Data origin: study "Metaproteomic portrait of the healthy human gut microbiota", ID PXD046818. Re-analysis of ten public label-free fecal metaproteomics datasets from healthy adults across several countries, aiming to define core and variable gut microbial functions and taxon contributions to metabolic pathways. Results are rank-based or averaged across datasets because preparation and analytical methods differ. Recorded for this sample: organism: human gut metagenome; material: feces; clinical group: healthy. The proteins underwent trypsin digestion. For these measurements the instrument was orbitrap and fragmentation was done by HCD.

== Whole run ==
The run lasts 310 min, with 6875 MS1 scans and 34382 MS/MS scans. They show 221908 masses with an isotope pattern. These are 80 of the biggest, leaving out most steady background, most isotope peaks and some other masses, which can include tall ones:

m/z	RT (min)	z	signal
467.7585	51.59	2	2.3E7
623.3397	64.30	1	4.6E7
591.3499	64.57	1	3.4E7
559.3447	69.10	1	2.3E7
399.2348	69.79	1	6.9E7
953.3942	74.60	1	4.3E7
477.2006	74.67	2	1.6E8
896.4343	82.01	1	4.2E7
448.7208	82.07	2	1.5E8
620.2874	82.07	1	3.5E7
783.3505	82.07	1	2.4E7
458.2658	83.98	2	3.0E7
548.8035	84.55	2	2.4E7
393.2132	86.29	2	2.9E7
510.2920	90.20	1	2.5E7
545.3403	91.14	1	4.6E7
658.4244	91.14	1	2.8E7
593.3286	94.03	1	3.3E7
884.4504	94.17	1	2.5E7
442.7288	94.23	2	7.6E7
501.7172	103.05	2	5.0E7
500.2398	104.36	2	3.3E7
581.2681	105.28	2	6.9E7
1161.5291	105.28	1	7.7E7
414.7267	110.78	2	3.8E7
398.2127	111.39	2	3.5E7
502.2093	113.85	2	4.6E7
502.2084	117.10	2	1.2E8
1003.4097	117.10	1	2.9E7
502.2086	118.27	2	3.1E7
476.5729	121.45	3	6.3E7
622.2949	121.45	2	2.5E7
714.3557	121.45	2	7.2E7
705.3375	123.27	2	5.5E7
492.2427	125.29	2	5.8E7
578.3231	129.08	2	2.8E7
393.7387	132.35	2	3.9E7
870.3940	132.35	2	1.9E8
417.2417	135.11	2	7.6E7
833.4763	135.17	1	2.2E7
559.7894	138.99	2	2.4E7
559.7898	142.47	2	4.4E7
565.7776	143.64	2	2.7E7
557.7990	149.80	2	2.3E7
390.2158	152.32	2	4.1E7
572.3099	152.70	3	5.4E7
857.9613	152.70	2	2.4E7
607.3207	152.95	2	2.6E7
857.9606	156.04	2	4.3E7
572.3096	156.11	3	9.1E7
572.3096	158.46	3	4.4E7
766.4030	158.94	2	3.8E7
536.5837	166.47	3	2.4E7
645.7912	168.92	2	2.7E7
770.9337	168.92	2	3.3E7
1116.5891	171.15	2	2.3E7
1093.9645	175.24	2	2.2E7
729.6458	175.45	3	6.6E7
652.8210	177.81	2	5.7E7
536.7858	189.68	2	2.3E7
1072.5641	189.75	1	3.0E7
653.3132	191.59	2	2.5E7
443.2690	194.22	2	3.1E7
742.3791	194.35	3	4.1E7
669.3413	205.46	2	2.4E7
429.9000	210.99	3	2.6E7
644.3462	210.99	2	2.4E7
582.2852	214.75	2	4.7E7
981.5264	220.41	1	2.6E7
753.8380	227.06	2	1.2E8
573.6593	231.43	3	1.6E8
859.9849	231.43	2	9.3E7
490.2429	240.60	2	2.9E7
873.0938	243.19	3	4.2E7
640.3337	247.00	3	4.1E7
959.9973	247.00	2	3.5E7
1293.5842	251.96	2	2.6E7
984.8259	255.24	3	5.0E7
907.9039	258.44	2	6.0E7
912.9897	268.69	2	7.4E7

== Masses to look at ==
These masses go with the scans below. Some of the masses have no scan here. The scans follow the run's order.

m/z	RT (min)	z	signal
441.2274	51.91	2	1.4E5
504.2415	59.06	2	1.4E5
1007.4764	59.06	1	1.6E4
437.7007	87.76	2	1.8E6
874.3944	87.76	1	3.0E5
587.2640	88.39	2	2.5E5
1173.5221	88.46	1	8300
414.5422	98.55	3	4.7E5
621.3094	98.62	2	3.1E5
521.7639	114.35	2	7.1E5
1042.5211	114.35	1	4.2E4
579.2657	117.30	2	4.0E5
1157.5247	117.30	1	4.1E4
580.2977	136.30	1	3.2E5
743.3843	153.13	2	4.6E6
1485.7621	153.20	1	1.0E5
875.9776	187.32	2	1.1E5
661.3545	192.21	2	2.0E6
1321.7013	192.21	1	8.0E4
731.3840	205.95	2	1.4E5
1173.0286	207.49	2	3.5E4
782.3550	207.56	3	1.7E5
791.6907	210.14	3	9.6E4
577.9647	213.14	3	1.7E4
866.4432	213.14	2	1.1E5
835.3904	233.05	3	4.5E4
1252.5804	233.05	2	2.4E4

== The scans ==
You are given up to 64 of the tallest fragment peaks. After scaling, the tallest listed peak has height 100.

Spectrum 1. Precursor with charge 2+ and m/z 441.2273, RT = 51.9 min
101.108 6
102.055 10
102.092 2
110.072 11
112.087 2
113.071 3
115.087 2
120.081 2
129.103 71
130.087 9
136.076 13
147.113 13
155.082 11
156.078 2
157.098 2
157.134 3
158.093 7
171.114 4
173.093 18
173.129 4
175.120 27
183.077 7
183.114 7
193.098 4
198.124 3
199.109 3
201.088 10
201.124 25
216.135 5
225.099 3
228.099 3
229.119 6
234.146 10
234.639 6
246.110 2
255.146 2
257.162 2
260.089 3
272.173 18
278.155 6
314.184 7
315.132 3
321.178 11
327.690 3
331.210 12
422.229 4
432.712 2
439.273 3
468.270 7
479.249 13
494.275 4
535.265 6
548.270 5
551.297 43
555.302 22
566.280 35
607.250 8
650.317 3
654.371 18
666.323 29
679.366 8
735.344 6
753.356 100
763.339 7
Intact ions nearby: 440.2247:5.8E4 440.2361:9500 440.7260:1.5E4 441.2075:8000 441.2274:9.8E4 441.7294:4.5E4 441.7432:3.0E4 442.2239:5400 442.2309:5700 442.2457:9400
Ion assignments: 175.120 = y1 +R, 331.210 = y3 +GV, 494.275 = y4 +Y, 551.297 = y5 +G, 666.323 = y6 +D, 753.356 = y7 +S, 216.135 = b2 +KS, 158.093 = y1-17, 257.162 = y2-17, 314.184 = y3-17, 735.344 = y7-18, 198.124 = b2-18, 199.109 = b2-17, 101.108 = a1, 432.712 = parent-17^2+, 260.089 = SDG internal, 112.087 = imm R-17, 136.076 = imm Y
Sequences that fit:
1. KSDGYGVR (prob. 99%)

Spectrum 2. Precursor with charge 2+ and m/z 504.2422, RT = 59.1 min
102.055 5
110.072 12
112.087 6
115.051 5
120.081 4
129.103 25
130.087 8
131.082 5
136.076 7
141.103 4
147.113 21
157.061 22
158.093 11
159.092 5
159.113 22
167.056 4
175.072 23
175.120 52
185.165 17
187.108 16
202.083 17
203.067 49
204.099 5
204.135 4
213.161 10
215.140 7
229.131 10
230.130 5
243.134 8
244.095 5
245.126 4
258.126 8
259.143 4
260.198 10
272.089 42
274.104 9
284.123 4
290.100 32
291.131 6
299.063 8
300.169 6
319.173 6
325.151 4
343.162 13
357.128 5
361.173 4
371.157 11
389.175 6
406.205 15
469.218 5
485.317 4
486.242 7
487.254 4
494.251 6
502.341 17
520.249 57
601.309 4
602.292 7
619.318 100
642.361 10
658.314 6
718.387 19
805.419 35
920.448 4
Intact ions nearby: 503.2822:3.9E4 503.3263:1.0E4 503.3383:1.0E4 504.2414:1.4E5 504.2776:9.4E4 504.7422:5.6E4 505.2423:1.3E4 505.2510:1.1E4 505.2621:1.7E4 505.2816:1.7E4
Ion assignments: 175.120 = y1 +R, 319.173 = y3 +GS, 406.205 = y4 +S, 520.249 = y5 +N, 619.318 = y6 +V, 718.387 = y7 +V, 805.419 = y8 +S, 920.448 = y9 +D, 203.067 = b2 +SD, 290.100 = b3 +S, 158.093 = y1-17, 245.126 = y2-17, 389.175 = y4-17, 601.309 = y6-18, 602.292 = y6-17, 272.089 = b3-18, 371.157 = b4-18, 175.072 = a2, 159.113 = SV-28 internal, 187.108 = SV internal, 202.083 = NS internal, 112.087 = imm R-17
Sequences that fit:
1. SDSVVNSGSR (prob. 99%)

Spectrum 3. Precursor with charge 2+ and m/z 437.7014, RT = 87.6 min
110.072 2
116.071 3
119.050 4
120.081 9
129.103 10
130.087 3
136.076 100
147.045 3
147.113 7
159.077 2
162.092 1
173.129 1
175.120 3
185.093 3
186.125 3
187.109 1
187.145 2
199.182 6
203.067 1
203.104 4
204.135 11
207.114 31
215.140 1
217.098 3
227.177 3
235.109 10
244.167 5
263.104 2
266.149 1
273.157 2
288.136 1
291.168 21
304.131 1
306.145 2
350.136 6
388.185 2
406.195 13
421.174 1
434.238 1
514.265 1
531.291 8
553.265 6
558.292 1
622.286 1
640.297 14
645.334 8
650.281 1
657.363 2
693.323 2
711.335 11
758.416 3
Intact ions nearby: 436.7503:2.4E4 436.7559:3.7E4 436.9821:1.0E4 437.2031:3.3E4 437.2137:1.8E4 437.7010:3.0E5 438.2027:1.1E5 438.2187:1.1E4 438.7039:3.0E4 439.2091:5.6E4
Ion assignments: 147.113 = y1 +K, 204.135 = y2 +G, 291.168 = y3 +S, 406.195 = y4 +D, 553.265 = y5 +F, 640.297 = y6 +S, 711.335 = y7 +A, 235.109 = b2 +YA, 129.103 = y1-18, 130.087 = y1-17, 186.125 = y2-18, 187.109 = y2-17, 273.157 = y3-18, 388.185 = y4-18, 622.286 = y6-18, 693.323 = y7-18, 217.098 = b2-18, 304.131 = b3-18, 207.114 = a2, 159.077 = AS internal, 203.067 = DS internal, 263.104 = FD internal, 288.136 = ASF-18 internal, 306.145 = ASF internal, 350.136 = SFD internal, 421.174 = ASFD internal, 120.081 = imm F, 136.076 = imm Y
Sequences that fit:
1. YASFDSGK (prob. 99%)

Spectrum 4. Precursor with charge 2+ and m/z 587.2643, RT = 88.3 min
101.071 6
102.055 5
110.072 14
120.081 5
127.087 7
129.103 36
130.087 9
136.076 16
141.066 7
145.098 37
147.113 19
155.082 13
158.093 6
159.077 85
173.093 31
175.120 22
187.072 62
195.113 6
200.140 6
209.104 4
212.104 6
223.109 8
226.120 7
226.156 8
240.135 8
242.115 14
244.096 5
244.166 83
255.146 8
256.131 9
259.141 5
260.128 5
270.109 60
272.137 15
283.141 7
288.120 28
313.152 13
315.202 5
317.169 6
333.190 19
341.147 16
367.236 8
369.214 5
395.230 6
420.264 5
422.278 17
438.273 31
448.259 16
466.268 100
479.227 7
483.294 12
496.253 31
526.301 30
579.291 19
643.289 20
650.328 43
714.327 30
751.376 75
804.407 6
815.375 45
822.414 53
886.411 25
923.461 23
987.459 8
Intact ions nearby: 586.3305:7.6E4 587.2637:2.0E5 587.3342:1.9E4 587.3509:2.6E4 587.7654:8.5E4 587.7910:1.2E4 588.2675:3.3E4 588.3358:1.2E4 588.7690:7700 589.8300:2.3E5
Ion assignments: 175.120 = y1 +R, 333.190 = y3 +GT, 496.253 = y4 +Y, 643.289 = y5 +M(+15.99), 714.327 = y6 +A, 815.375 = y7 +T, 886.411 = y8 +A, 987.459 = y9 +T, 187.072 = b2 +DA, 288.120 = b3 +T, 158.093 = y1-17, 259.141 = y2-17, 479.227 = y4-17, 579.291 = y5-64, 650.328 = y6-64, 751.376 = y7-64, 822.414 = y8-64, 923.461 = y9-64, 270.109 = b3-18, 341.147 = b4-18, 159.077 = a2, 260.128 = a3, 136.076 = imm Y
Sequences that fit:
1. DATATAM(+15.99)YGTR (prob. 99%)

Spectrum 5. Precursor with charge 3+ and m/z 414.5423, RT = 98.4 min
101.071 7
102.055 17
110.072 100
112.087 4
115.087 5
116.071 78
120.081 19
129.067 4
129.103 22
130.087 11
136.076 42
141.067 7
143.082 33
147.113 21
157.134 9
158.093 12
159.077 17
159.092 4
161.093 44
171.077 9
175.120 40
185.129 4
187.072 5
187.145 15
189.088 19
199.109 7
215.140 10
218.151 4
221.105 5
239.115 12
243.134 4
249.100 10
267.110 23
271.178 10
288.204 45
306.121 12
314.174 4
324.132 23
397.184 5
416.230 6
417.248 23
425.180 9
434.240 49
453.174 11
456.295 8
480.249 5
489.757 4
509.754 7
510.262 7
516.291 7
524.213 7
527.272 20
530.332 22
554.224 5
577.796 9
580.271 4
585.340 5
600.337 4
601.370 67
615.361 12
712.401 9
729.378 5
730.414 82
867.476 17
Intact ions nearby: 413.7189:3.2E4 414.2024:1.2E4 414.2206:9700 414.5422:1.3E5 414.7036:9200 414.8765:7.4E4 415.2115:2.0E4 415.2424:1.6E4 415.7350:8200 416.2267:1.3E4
Ion assignments: 175.120 = y1 +R, 288.204 = y2 +L, 417.248 = y3 +E, 530.332 = y4 +L, 601.370 = y5 +A, 730.414 = y6 +E, 867.476 = y7 +H, 434.240 = y7^2+, 527.272 = y9^2+ +GE, 577.796 = y10^2+ +T, 189.088 = b2 +ST, 158.093 = y1-17, 271.178 = y2-17, 712.401 = y6-18, 489.757 = y8-18^2+, 171.077 = b2-18, 161.093 = a2, 141.067 = TG-18 internal, 157.134 = AL-28 internal, 159.077 = TG internal, 185.129 = AL internal, 187.072 = GE internal, 215.140 = LE-28 internal, 239.115 = EH-28 internal, 243.134 = LE internal, 249.100 = EH-18 internal, 267.110 = EH internal, 306.121 = GEH-18 internal, 314.174 = EAL internal, 324.132 = GEH internal, 425.180 = TGEH internal, 453.174 = GEHE internal, 102.055 = imm E, 110.072 = imm H, 112.087 = imm R-17
Sequences that fit:
1. STGEHEALELR (prob. 99%)

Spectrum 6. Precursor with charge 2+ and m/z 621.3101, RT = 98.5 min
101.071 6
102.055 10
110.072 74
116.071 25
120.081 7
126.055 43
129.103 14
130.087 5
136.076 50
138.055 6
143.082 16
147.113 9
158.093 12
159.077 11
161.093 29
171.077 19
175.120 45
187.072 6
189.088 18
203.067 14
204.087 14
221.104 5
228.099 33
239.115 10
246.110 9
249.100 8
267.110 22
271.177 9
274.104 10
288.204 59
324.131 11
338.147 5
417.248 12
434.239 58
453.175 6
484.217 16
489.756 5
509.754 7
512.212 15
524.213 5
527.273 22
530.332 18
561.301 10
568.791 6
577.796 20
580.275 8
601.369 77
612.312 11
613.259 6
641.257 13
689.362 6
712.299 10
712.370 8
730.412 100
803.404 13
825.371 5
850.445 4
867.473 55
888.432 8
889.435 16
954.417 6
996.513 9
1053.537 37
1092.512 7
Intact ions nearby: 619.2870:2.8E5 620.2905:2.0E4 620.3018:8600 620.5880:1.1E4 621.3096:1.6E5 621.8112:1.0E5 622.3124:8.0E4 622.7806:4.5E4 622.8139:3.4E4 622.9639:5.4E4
Same neutral mass as scan 5, at another charge and at about the same time. The peaks in common include scan 5's y3, y4, y5, y6, y7, y7^2+, y9^2+ and y10^2+.
Ion assignments: 175.120 = y1 +R, 288.204 = y2 +L, 417.248 = y3 +E, 530.332 = y4 +L, 601.369 = y5 +A, 730.412 = y6 +E, 867.473 = y7 +H, 434.239 = y7^2+, 996.513 = y8 +E, 1053.537 = y9 +G, 527.273 = y9^2+, 577.796 = y10^2+ +T, 189.088 = b2 +ST, 246.110 = b3 +G, 512.212 = b5 +EH, 641.257 = b6 +E, 712.299 = b7 +A, 825.371 = b8 +L, 954.417 = b9 +E, 158.093 = y1-17, 271.177 = y2-17, 850.445 = y7-17, 489.756 = y8-18^2+, 568.791 = y10-18^2+, 171.077 = b2-18, 228.099 = b3-18, 161.093 = a2, 484.217 = a5, 613.259 = a6, 612.312 = parent-18^2+, 159.077 = TG internal, 187.072 = GE internal, 239.115 = EH-28 internal, 249.100 = EH-18 internal, 267.110 = EH internal, 324.131 = GEH internal, 338.147 = HEA internal, 453.175 = GEHE internal, 102.055 = imm E, 110.072 = imm H
Sequences that fit:
1. STGEHEALELR (prob. 99%)

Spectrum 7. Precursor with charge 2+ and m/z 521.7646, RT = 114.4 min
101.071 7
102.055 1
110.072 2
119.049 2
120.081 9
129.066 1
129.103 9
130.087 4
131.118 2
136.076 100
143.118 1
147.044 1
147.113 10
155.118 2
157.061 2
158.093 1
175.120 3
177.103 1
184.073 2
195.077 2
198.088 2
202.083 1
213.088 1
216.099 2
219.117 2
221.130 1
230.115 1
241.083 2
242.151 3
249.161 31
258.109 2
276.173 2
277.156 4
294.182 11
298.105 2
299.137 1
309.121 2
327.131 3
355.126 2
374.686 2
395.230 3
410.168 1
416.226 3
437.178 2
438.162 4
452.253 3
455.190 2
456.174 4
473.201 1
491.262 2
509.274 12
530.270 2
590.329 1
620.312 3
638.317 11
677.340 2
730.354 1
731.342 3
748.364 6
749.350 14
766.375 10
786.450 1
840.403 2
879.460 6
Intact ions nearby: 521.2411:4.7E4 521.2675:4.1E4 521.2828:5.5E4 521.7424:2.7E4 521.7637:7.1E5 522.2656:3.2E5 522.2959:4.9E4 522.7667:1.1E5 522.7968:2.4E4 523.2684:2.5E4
Ion assignments: 147.113 = y1 +K, 294.182 = y2 +F, 395.230 = y3 +T, 452.253 = y4 +G, 509.274 = y5 +G, 638.317 = y6 +E, 766.375 = y7 +Q, 879.460 = y8 +L, 277.156 = b2 +YL, 749.350 = b7, 129.103 = y1-18, 130.087 = y1-17, 276.173 = y2-18, 491.262 = y5-18, 620.312 = y6-18, 748.364 = y7-18, 374.686 = y7-18^2+, 731.342 = b7-18, 249.161 = a2, 198.088 = GGT-18 internal, 216.099 = GGT internal, 230.115 = QE-28 internal, 242.151 = LQ internal, 258.109 = QE internal, 101.071 = imm Q, 102.055 = imm E, 120.081 = imm F, 136.076 = imm Y
Sequences that fit:
1. YLQEGGTFK (prob. 99%)

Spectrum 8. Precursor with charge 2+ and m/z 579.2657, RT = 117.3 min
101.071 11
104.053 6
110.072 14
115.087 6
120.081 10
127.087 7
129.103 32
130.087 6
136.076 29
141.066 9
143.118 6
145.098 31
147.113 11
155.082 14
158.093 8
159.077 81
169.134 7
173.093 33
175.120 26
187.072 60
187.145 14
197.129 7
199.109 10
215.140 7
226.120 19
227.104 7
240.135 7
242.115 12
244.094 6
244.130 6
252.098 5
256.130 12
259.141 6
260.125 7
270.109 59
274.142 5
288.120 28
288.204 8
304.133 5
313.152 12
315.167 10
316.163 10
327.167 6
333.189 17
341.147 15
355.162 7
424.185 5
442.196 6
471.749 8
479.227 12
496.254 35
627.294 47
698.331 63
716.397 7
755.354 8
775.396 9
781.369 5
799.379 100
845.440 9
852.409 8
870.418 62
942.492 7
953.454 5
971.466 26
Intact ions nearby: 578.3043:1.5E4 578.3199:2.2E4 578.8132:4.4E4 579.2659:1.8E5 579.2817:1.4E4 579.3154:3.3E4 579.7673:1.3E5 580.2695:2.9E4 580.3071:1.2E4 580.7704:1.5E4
Compared with scan 4, this peptide measures about 16.00 Da lighter. The peaks in common include that scan's b2, b3, y1, y3 and y4. Shifted by that mass: scan 4's y5 to 627.294, y6 to 698.331, y7 to 799.379, y8 to 870.418, y9 to 971.466.
Ion assignments: 175.120 = y1 +R, 333.189 = y3 +GT, 496.254 = y4 +Y, 627.294 = y5 +M, 698.331 = y6 +A, 799.379 = y7 +T, 870.418 = y8 +A, 971.466 = y9 +T, 187.072 = b2 +DA, 288.120 = b3 +T, 158.093 = y1-17, 259.141 = y2-17, 316.163 = y3-17, 479.227 = y4-17, 781.369 = y7-18, 852.409 = y8-18, 953.454 = y9-18, 270.109 = b3-18, 341.147 = b4-18, 442.196 = b5-18, 159.077 = a2, 260.125 = a3, 145.098 = AT-28 internal, 155.082 = AT-18 internal, 173.093 = AT internal, 226.120 = ATA-18 internal, 244.130 = ATA internal, 256.130 = TAT-18 internal, 274.142 = TAT internal, 304.133 = TAM internal, 104.053 = imm M, 136.076 = imm Y
Sequences that fit:
1. DATATAMYGTR (prob. 99%)

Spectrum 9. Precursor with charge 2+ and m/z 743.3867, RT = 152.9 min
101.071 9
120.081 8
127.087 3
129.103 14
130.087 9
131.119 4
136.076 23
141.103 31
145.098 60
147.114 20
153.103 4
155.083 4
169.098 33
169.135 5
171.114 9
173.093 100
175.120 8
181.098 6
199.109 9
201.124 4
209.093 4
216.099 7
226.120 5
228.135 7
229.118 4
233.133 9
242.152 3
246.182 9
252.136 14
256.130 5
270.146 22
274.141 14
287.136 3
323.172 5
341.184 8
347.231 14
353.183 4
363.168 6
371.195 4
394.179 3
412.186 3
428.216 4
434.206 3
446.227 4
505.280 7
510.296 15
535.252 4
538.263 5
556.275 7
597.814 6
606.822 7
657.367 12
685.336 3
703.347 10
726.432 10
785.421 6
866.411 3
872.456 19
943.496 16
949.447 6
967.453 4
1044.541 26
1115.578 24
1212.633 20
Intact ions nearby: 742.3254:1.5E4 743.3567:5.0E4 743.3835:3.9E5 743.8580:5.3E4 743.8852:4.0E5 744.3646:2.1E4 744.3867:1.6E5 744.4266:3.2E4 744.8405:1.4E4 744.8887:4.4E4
Ion assignments: 147.114 = y1 +K, 246.182 = y2 +V, 347.231 = y3 +T, 510.296 = y4 +Y, 657.367 = y5 +F, 785.421 = y6 +Q, 872.456 = y7 +S, 943.496 = y8 +A, 1044.541 = y9 +T, 1115.578 = y10 +A, 1212.633 = y11 +P, 606.822 = y11^2+, 173.093 = b2 +TA, 274.141 = b3 +T, 371.195 = b4 +P, 129.103 = y1-18, 130.087 = y1-17, 428.216 = y7-17^2+, 597.814 = y11-18^2+, 155.083 = b2-18, 256.130 = b3-18, 353.183 = b4-18, 145.098 = a2, 141.103 = PA-28 internal, 169.098 = PA internal, 171.114 = TP-28 internal, 181.098 = TP-18 internal, 199.109 = TP internal, 201.124 = TV internal, 216.099 = SQ internal, 252.136 = ATP-18 internal, 270.146 = ATP internal, 287.136 = ASQ internal, 341.184 = ATPA internal, 363.168 = SQF internal, 394.179 = FYT-18 internal, 412.186 = FYT internal, 434.206 = ASQF internal, 556.275 = PATASQ internal, 101.071 = imm Q, 120.081 = imm F, 136.076 = imm Y
Sequences that fit:
1. TATPATASQFYTVK (prob. 99%)

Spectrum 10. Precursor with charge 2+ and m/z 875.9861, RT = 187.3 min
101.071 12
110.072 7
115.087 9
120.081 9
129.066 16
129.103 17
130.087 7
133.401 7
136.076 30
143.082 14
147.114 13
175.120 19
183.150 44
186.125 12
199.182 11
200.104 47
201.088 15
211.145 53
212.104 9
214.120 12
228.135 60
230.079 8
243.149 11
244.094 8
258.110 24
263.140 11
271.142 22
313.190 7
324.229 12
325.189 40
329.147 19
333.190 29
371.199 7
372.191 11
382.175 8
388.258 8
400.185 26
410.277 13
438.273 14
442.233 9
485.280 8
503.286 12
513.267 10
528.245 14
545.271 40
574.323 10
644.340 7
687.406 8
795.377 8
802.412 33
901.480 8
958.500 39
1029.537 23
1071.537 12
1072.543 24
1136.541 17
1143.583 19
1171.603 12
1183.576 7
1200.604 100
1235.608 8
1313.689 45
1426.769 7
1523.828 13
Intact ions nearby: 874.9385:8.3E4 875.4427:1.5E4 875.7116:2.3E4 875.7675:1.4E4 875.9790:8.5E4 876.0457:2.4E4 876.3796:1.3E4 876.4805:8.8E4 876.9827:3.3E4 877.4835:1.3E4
Ion assignments: 175.120 = y1 +R, 333.190 = y3 +SA, 545.271 = y5 +PD, 644.340 = y6 +V, 802.412 = y8 +SA, 901.480 = y9 +V, 958.500 = y10 +G, 1029.537 = y11 +A, 1143.583 = y12 +N, 1200.604 = y13 +G, 1313.689 = y14 +I, 1426.769 = y15 +L, 1523.828 = y16 +P, 228.135 = b2 +IN, 325.189 = b3 +P, 438.273 = b4 +L, 528.245 = y5-17, 442.233 = y9-18^2+, 1183.576 = y13-17, 410.277 = a4, 101.071 = AG-28 internal, 129.066 = AG internal, 183.150 = PL-28 internal, 211.145 = PL internal, 212.104 = NP internal, 324.229 = PLI internal
Sequences that fit:
1. INPLIGNAGVSAVPDSAR (prob. 90%)

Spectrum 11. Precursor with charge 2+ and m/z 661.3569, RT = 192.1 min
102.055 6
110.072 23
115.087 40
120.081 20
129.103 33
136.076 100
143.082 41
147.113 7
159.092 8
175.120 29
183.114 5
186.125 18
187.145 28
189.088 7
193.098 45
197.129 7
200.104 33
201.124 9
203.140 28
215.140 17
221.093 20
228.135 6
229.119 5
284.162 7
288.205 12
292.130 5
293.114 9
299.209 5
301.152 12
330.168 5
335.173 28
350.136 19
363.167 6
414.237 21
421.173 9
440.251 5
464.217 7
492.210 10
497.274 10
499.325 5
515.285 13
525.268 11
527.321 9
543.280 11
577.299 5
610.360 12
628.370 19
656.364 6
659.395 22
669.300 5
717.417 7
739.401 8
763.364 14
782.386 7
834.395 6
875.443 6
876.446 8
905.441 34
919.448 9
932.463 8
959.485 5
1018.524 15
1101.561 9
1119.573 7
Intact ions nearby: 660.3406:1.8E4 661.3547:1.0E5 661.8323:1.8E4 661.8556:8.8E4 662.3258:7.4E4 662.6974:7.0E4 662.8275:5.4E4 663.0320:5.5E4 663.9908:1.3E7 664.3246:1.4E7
Ion assignments: 203.140 = y2 +LA, 717.417 = y7, 143.082 = b2 +AA, 200.104 = b3 +G, 363.167 = b4 +Y, 492.210 = b5 +E, 905.441 = b9, 1018.524 = b10 +I, 1119.573 = b11 +T, 1101.561 = b11-18, 115.087 = a2, 335.173 = a4, 464.217 = a5, 292.130 = AGY internal, 299.209 = LGK internal, 301.152 = GKD internal, 330.168 = DIT internal, 350.136 = GYE internal, 414.237 = LGKD internal, 421.173 = AGYE internal, 102.055 = imm E, 136.076 = imm Y
Sequences that fit:
1. AAGYELGKDITLA (prob. 99%)

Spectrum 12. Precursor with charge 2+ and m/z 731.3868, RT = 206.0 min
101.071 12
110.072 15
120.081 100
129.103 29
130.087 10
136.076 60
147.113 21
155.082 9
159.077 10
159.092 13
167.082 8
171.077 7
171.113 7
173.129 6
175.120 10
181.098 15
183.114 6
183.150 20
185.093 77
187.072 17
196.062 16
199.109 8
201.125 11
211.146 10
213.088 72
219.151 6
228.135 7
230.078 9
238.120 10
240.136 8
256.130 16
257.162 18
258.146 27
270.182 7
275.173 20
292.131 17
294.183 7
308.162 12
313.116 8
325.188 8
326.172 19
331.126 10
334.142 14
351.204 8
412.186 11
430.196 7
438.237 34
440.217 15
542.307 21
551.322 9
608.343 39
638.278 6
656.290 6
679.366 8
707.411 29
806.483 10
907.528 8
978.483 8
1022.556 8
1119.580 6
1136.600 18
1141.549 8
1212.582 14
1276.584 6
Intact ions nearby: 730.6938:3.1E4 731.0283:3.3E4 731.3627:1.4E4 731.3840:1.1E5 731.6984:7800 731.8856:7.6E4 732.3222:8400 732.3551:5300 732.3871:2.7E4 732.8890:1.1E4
Ion assignments: 147.113 = y1 +K, 275.173 = y2 +Q, 438.237 = y3 +Y, 551.322 = y4 +L, 608.343 = y5 +G, 707.411 = y6 +V, 806.483 = y7 +V, 907.528 = y8 +T, 1022.556 = y9 +D, 1136.600 = y10 +N, 213.088 = b2 +DP, 326.172 = b3 +L, 440.217 = b4 +N, 656.290 = b6 +DT, 129.103 = y1-18, 130.087 = y1-17, 257.162 = y2-18, 258.146 = y2-17, 1119.580 = y10-17, 308.162 = b3-18, 638.278 = b6-18, 185.093 = a2, 171.113 = GL internal, 173.129 = TV-28 internal, 183.114 = TV-18 internal, 183.150 = PL-28 internal, 201.125 = TV internal, 211.146 = PL internal, 228.135 = LN internal, 230.078 = ND internal, 270.182 = VGL internal, 292.131 = YQ internal, 313.116 = NDT-18 internal, 325.188 = PLN internal, 331.126 = NDT internal, 430.196 = NDTV internal, 101.071 = imm Q, 136.076 = imm Y
Sequences that fit:
1. DPLNDTVVGLYQK (prob. 99%)

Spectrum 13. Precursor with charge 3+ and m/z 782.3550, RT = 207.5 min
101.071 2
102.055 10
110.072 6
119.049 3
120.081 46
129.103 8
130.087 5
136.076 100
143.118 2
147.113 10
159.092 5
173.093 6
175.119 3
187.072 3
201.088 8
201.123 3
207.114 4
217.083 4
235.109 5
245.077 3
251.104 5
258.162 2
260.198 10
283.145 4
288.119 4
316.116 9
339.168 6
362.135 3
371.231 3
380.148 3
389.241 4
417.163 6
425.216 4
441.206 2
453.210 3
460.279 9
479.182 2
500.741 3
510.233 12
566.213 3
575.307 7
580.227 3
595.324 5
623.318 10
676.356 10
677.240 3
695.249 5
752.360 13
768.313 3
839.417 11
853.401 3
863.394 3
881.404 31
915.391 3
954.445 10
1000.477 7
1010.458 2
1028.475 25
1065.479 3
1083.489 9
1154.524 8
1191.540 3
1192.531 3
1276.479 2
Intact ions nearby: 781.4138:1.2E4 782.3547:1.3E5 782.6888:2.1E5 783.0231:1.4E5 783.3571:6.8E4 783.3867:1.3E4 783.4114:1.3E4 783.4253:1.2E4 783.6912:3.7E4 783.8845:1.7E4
Ion assignments: 147.113 = y1 +K, 260.198 = y2 +I, 389.241 = y3 +E, 460.279 = y4 +A, 575.307 = y5 +D, 676.356 = y6 +T, 839.417 = y7 +Y, 954.445 = y8 +D, 1083.489 = y9 +E, 1154.524 = y10 +A, 201.123 = b2 +LS, 453.210 = b4 +DH, 510.233 = b5 +G, 623.318 = b6 +I, 752.360 = b7 +E, 881.404 = b8 +E, 441.206 = b8^2+, 1028.475 = b9 +F, 1191.540 = b10 +Y, 129.103 = y1-18, 130.087 = y1-17, 371.231 = y3-18, 1065.479 = y9-18, 863.394 = b8-18, 1010.458 = b9-18, 425.216 = a4, 595.324 = a6, 1000.477 = a9, 173.093 = AE-28 internal, 187.072 = DA internal, 201.088 = AE internal, 207.114 = YA-28 internal, 217.083 = TD internal, 235.109 = YA internal, 245.077 = ED internal, 288.119 = TDA internal, 316.116 = AED internal, 362.135 = DYT-18 internal, 380.148 = DYT internal, 417.163 = TDAE internal, 479.182 = YAED internal, 102.055 = imm E, 110.072 = imm H, 120.081 = imm F, 136.076 = imm Y
Sequences that fit:
1. LSDHGIEEFYAEDYTDAEIK (prob. 99%)

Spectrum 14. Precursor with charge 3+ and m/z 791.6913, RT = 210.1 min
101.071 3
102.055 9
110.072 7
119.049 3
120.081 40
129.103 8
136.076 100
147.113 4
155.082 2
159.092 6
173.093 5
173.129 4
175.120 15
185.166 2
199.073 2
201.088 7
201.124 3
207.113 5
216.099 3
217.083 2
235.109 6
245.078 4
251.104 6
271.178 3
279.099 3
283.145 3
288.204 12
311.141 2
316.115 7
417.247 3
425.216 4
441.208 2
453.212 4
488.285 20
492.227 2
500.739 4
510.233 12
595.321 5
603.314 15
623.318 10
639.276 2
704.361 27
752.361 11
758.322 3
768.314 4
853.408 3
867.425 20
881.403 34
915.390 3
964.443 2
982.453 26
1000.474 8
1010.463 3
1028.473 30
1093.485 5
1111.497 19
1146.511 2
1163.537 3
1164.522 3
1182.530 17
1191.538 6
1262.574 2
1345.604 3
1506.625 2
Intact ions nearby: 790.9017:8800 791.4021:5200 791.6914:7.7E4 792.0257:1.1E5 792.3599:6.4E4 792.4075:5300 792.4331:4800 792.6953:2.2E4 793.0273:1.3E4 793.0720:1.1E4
Compared with scan 13, this peptide measures about 28.01 Da heavier. The peaks in common include that scan's b5, b6, b7, b8, b8^2+, b9, b10 and y1. Moved by the same mass: scan 13's y7 to 867.425, y8 to 982.453, y9 to 1111.497, y10 to 1182.530.
Ion assignments: 147.113 = y1 +K, 867.425 = y7, 982.453 = y8 +D, 1111.497 = y9 +E, 1182.530 = y10 +A, 201.124 = b2 +LS, 453.212 = b4 +DH, 510.233 = b5 +G, 623.318 = b6 +I, 752.361 = b7 +E, 881.403 = b8 +E, 441.208 = b8^2+, 1028.473 = b9 +F, 1191.538 = b10 +Y, 1262.574 = b11 +A, 129.103 = y1-18, 964.443 = y8-18, 1093.485 = y9-18, 1164.522 = y10-18, 492.227 = b5-18, 1010.463 = b9-18, 173.129 = a2, 425.216 = a4, 595.321 = a6, 853.408 = a8, 1000.474 = a9, 1163.537 = a10, 173.093 = AE-28 internal, 201.088 = AE internal, 207.113 = YA-28 internal, 217.083 = ED-28 internal, 235.109 = YA internal, 245.078 = ED internal, 251.104 = DY-28 internal, 279.099 = DY internal, 283.145 = FY-28 internal, 311.141 = FY internal, 316.115 = AED internal, 102.055 = imm E, 110.072 = imm H, 120.081 = imm F, 136.076 = imm Y
Sequences that fit:
1. LSDHGIEEFYAEDYT(+27.99)DAEIK (prob. 80%)
2. none of these (prob. 20%)

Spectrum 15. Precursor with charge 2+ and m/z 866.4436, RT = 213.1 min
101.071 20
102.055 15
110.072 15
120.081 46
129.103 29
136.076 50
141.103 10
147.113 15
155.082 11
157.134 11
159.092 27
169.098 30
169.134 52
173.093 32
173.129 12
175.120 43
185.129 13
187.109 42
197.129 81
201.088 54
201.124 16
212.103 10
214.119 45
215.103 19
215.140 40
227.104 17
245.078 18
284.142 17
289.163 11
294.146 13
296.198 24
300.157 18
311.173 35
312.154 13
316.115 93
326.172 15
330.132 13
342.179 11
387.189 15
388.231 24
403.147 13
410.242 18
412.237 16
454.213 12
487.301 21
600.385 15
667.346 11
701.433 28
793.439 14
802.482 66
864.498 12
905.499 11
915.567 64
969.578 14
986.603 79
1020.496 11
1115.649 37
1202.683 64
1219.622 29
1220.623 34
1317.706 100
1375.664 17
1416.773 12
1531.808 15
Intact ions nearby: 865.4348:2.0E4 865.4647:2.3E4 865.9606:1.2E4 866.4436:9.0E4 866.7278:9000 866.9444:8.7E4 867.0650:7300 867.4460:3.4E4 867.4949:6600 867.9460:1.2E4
Ion assignments: 175.120 = y1 +R, 289.163 = y2 +N, 388.231 = y3 +V, 487.301 = y4 +V, 600.385 = y5 +L, 701.433 = y6 +T, 802.482 = y7 +T, 915.567 = y8 +L, 986.603 = y9 +A, 1115.649 = y10 +E, 1202.683 = y11 +S, 1317.706 = y12 +D, 1416.773 = y13 +V, 1531.808 = y14 +D, 201.088 = b2 +AE, 316.115 = b3 +D, 969.578 = y9-17, 173.093 = a2, 157.134 = AL-28 internal, 185.129 = AL internal, 187.109 = DV-28 internal, 197.129 = LT-18 internal, 214.119 = VN internal, 215.103 = DV internal, 215.140 = LT internal, 245.078 = ED internal, 330.132 = DVD internal, 403.147 = DSEA internal, 102.055 = imm E
Sequences that fit:
1. AEDVDSEALTTLVVNR (prob. 99%)

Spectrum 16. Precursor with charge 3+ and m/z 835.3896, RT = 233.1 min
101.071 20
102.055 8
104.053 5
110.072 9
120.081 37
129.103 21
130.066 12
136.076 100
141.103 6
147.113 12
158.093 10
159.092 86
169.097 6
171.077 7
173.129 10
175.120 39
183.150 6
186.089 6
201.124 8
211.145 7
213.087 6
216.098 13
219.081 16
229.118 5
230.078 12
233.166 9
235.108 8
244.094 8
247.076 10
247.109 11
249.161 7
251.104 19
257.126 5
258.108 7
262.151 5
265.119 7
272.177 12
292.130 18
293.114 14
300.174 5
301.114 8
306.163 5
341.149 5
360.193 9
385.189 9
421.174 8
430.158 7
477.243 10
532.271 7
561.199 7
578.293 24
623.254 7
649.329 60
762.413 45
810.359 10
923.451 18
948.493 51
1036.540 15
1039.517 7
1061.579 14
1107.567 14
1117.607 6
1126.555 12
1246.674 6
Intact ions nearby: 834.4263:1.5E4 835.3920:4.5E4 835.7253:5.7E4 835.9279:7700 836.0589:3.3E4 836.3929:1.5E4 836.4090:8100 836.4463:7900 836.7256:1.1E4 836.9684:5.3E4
Ion assignments: 175.120 = y1 +R, 262.151 = y2 +S, 477.243 = y4 +SQ, 578.293 = y5 +T, 649.329 = y6 +A, 762.413 = y7 +L, 948.493 = y8 +W, 1061.579 = y9 +L, 292.130 = b3 +GAY, 421.174 = b4 +E, 623.254 = b6 +MA, 158.093 = y1-17, 101.071 = a2, 186.089 = NA internal, 216.098 = SQ internal, 235.108 = AY internal, 244.094 = EN internal, 251.104 = YS internal, 257.126 = QQ internal, 258.108 = QE internal, 265.119 = YE-28 internal, 272.177 = LW-28 internal, 293.114 = YE internal, 300.174 = LW internal, 102.055 = imm E, 104.053 = imm M, 136.076 = imm Y, 159.092 = imm W
Sequences that fit:
1. GAYEMAYSQQENALWLATSQSR (prob. 99%)

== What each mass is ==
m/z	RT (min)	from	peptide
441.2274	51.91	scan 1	KSDGYGVR
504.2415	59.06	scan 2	SDSVVNSGSR
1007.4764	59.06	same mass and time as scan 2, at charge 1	SDSVVNSGSR
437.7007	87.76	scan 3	YASFDSGK
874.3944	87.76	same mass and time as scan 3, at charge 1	YASFDSGK
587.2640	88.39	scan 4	DATATAM(+15.99)YGTR
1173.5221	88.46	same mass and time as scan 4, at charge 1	DATATAM(+15.99)YGTR
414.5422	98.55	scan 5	STGEHEALELR
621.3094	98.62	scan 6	STGEHEALELR
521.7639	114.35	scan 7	YLQEGGTFK
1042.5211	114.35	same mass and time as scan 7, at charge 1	YLQEGGTFK
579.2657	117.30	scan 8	DATATAMYGTR
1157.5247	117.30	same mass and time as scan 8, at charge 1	DATATAMYGTR
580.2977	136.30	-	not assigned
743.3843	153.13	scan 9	TATPATASQFYTVK
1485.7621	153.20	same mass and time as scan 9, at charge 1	TATPATASQFYTVK
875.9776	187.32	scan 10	INPLIGNAGVSAVPDSAR
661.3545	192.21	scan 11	AAGYELGKDITLA
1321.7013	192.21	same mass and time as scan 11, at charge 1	AAGYELGKDITLA
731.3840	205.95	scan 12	DPLNDTVVGLYQK
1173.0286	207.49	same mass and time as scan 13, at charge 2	LSDHGIEEFYAEDYTDAEIK
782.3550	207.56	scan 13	LSDHGIEEFYAEDYTDAEIK
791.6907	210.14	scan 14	LSDHGIEEFYAEDYT(+27.99)DAEIK (uncertain)
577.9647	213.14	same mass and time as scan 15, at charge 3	AEDVDSEALTTLVVNR
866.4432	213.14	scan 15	AEDVDSEALTTLVVNR
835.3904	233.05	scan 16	GAYEMAYSQQENALWLATSQSR
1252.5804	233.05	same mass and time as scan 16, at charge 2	GAYEMAYSQQENALWLATSQSR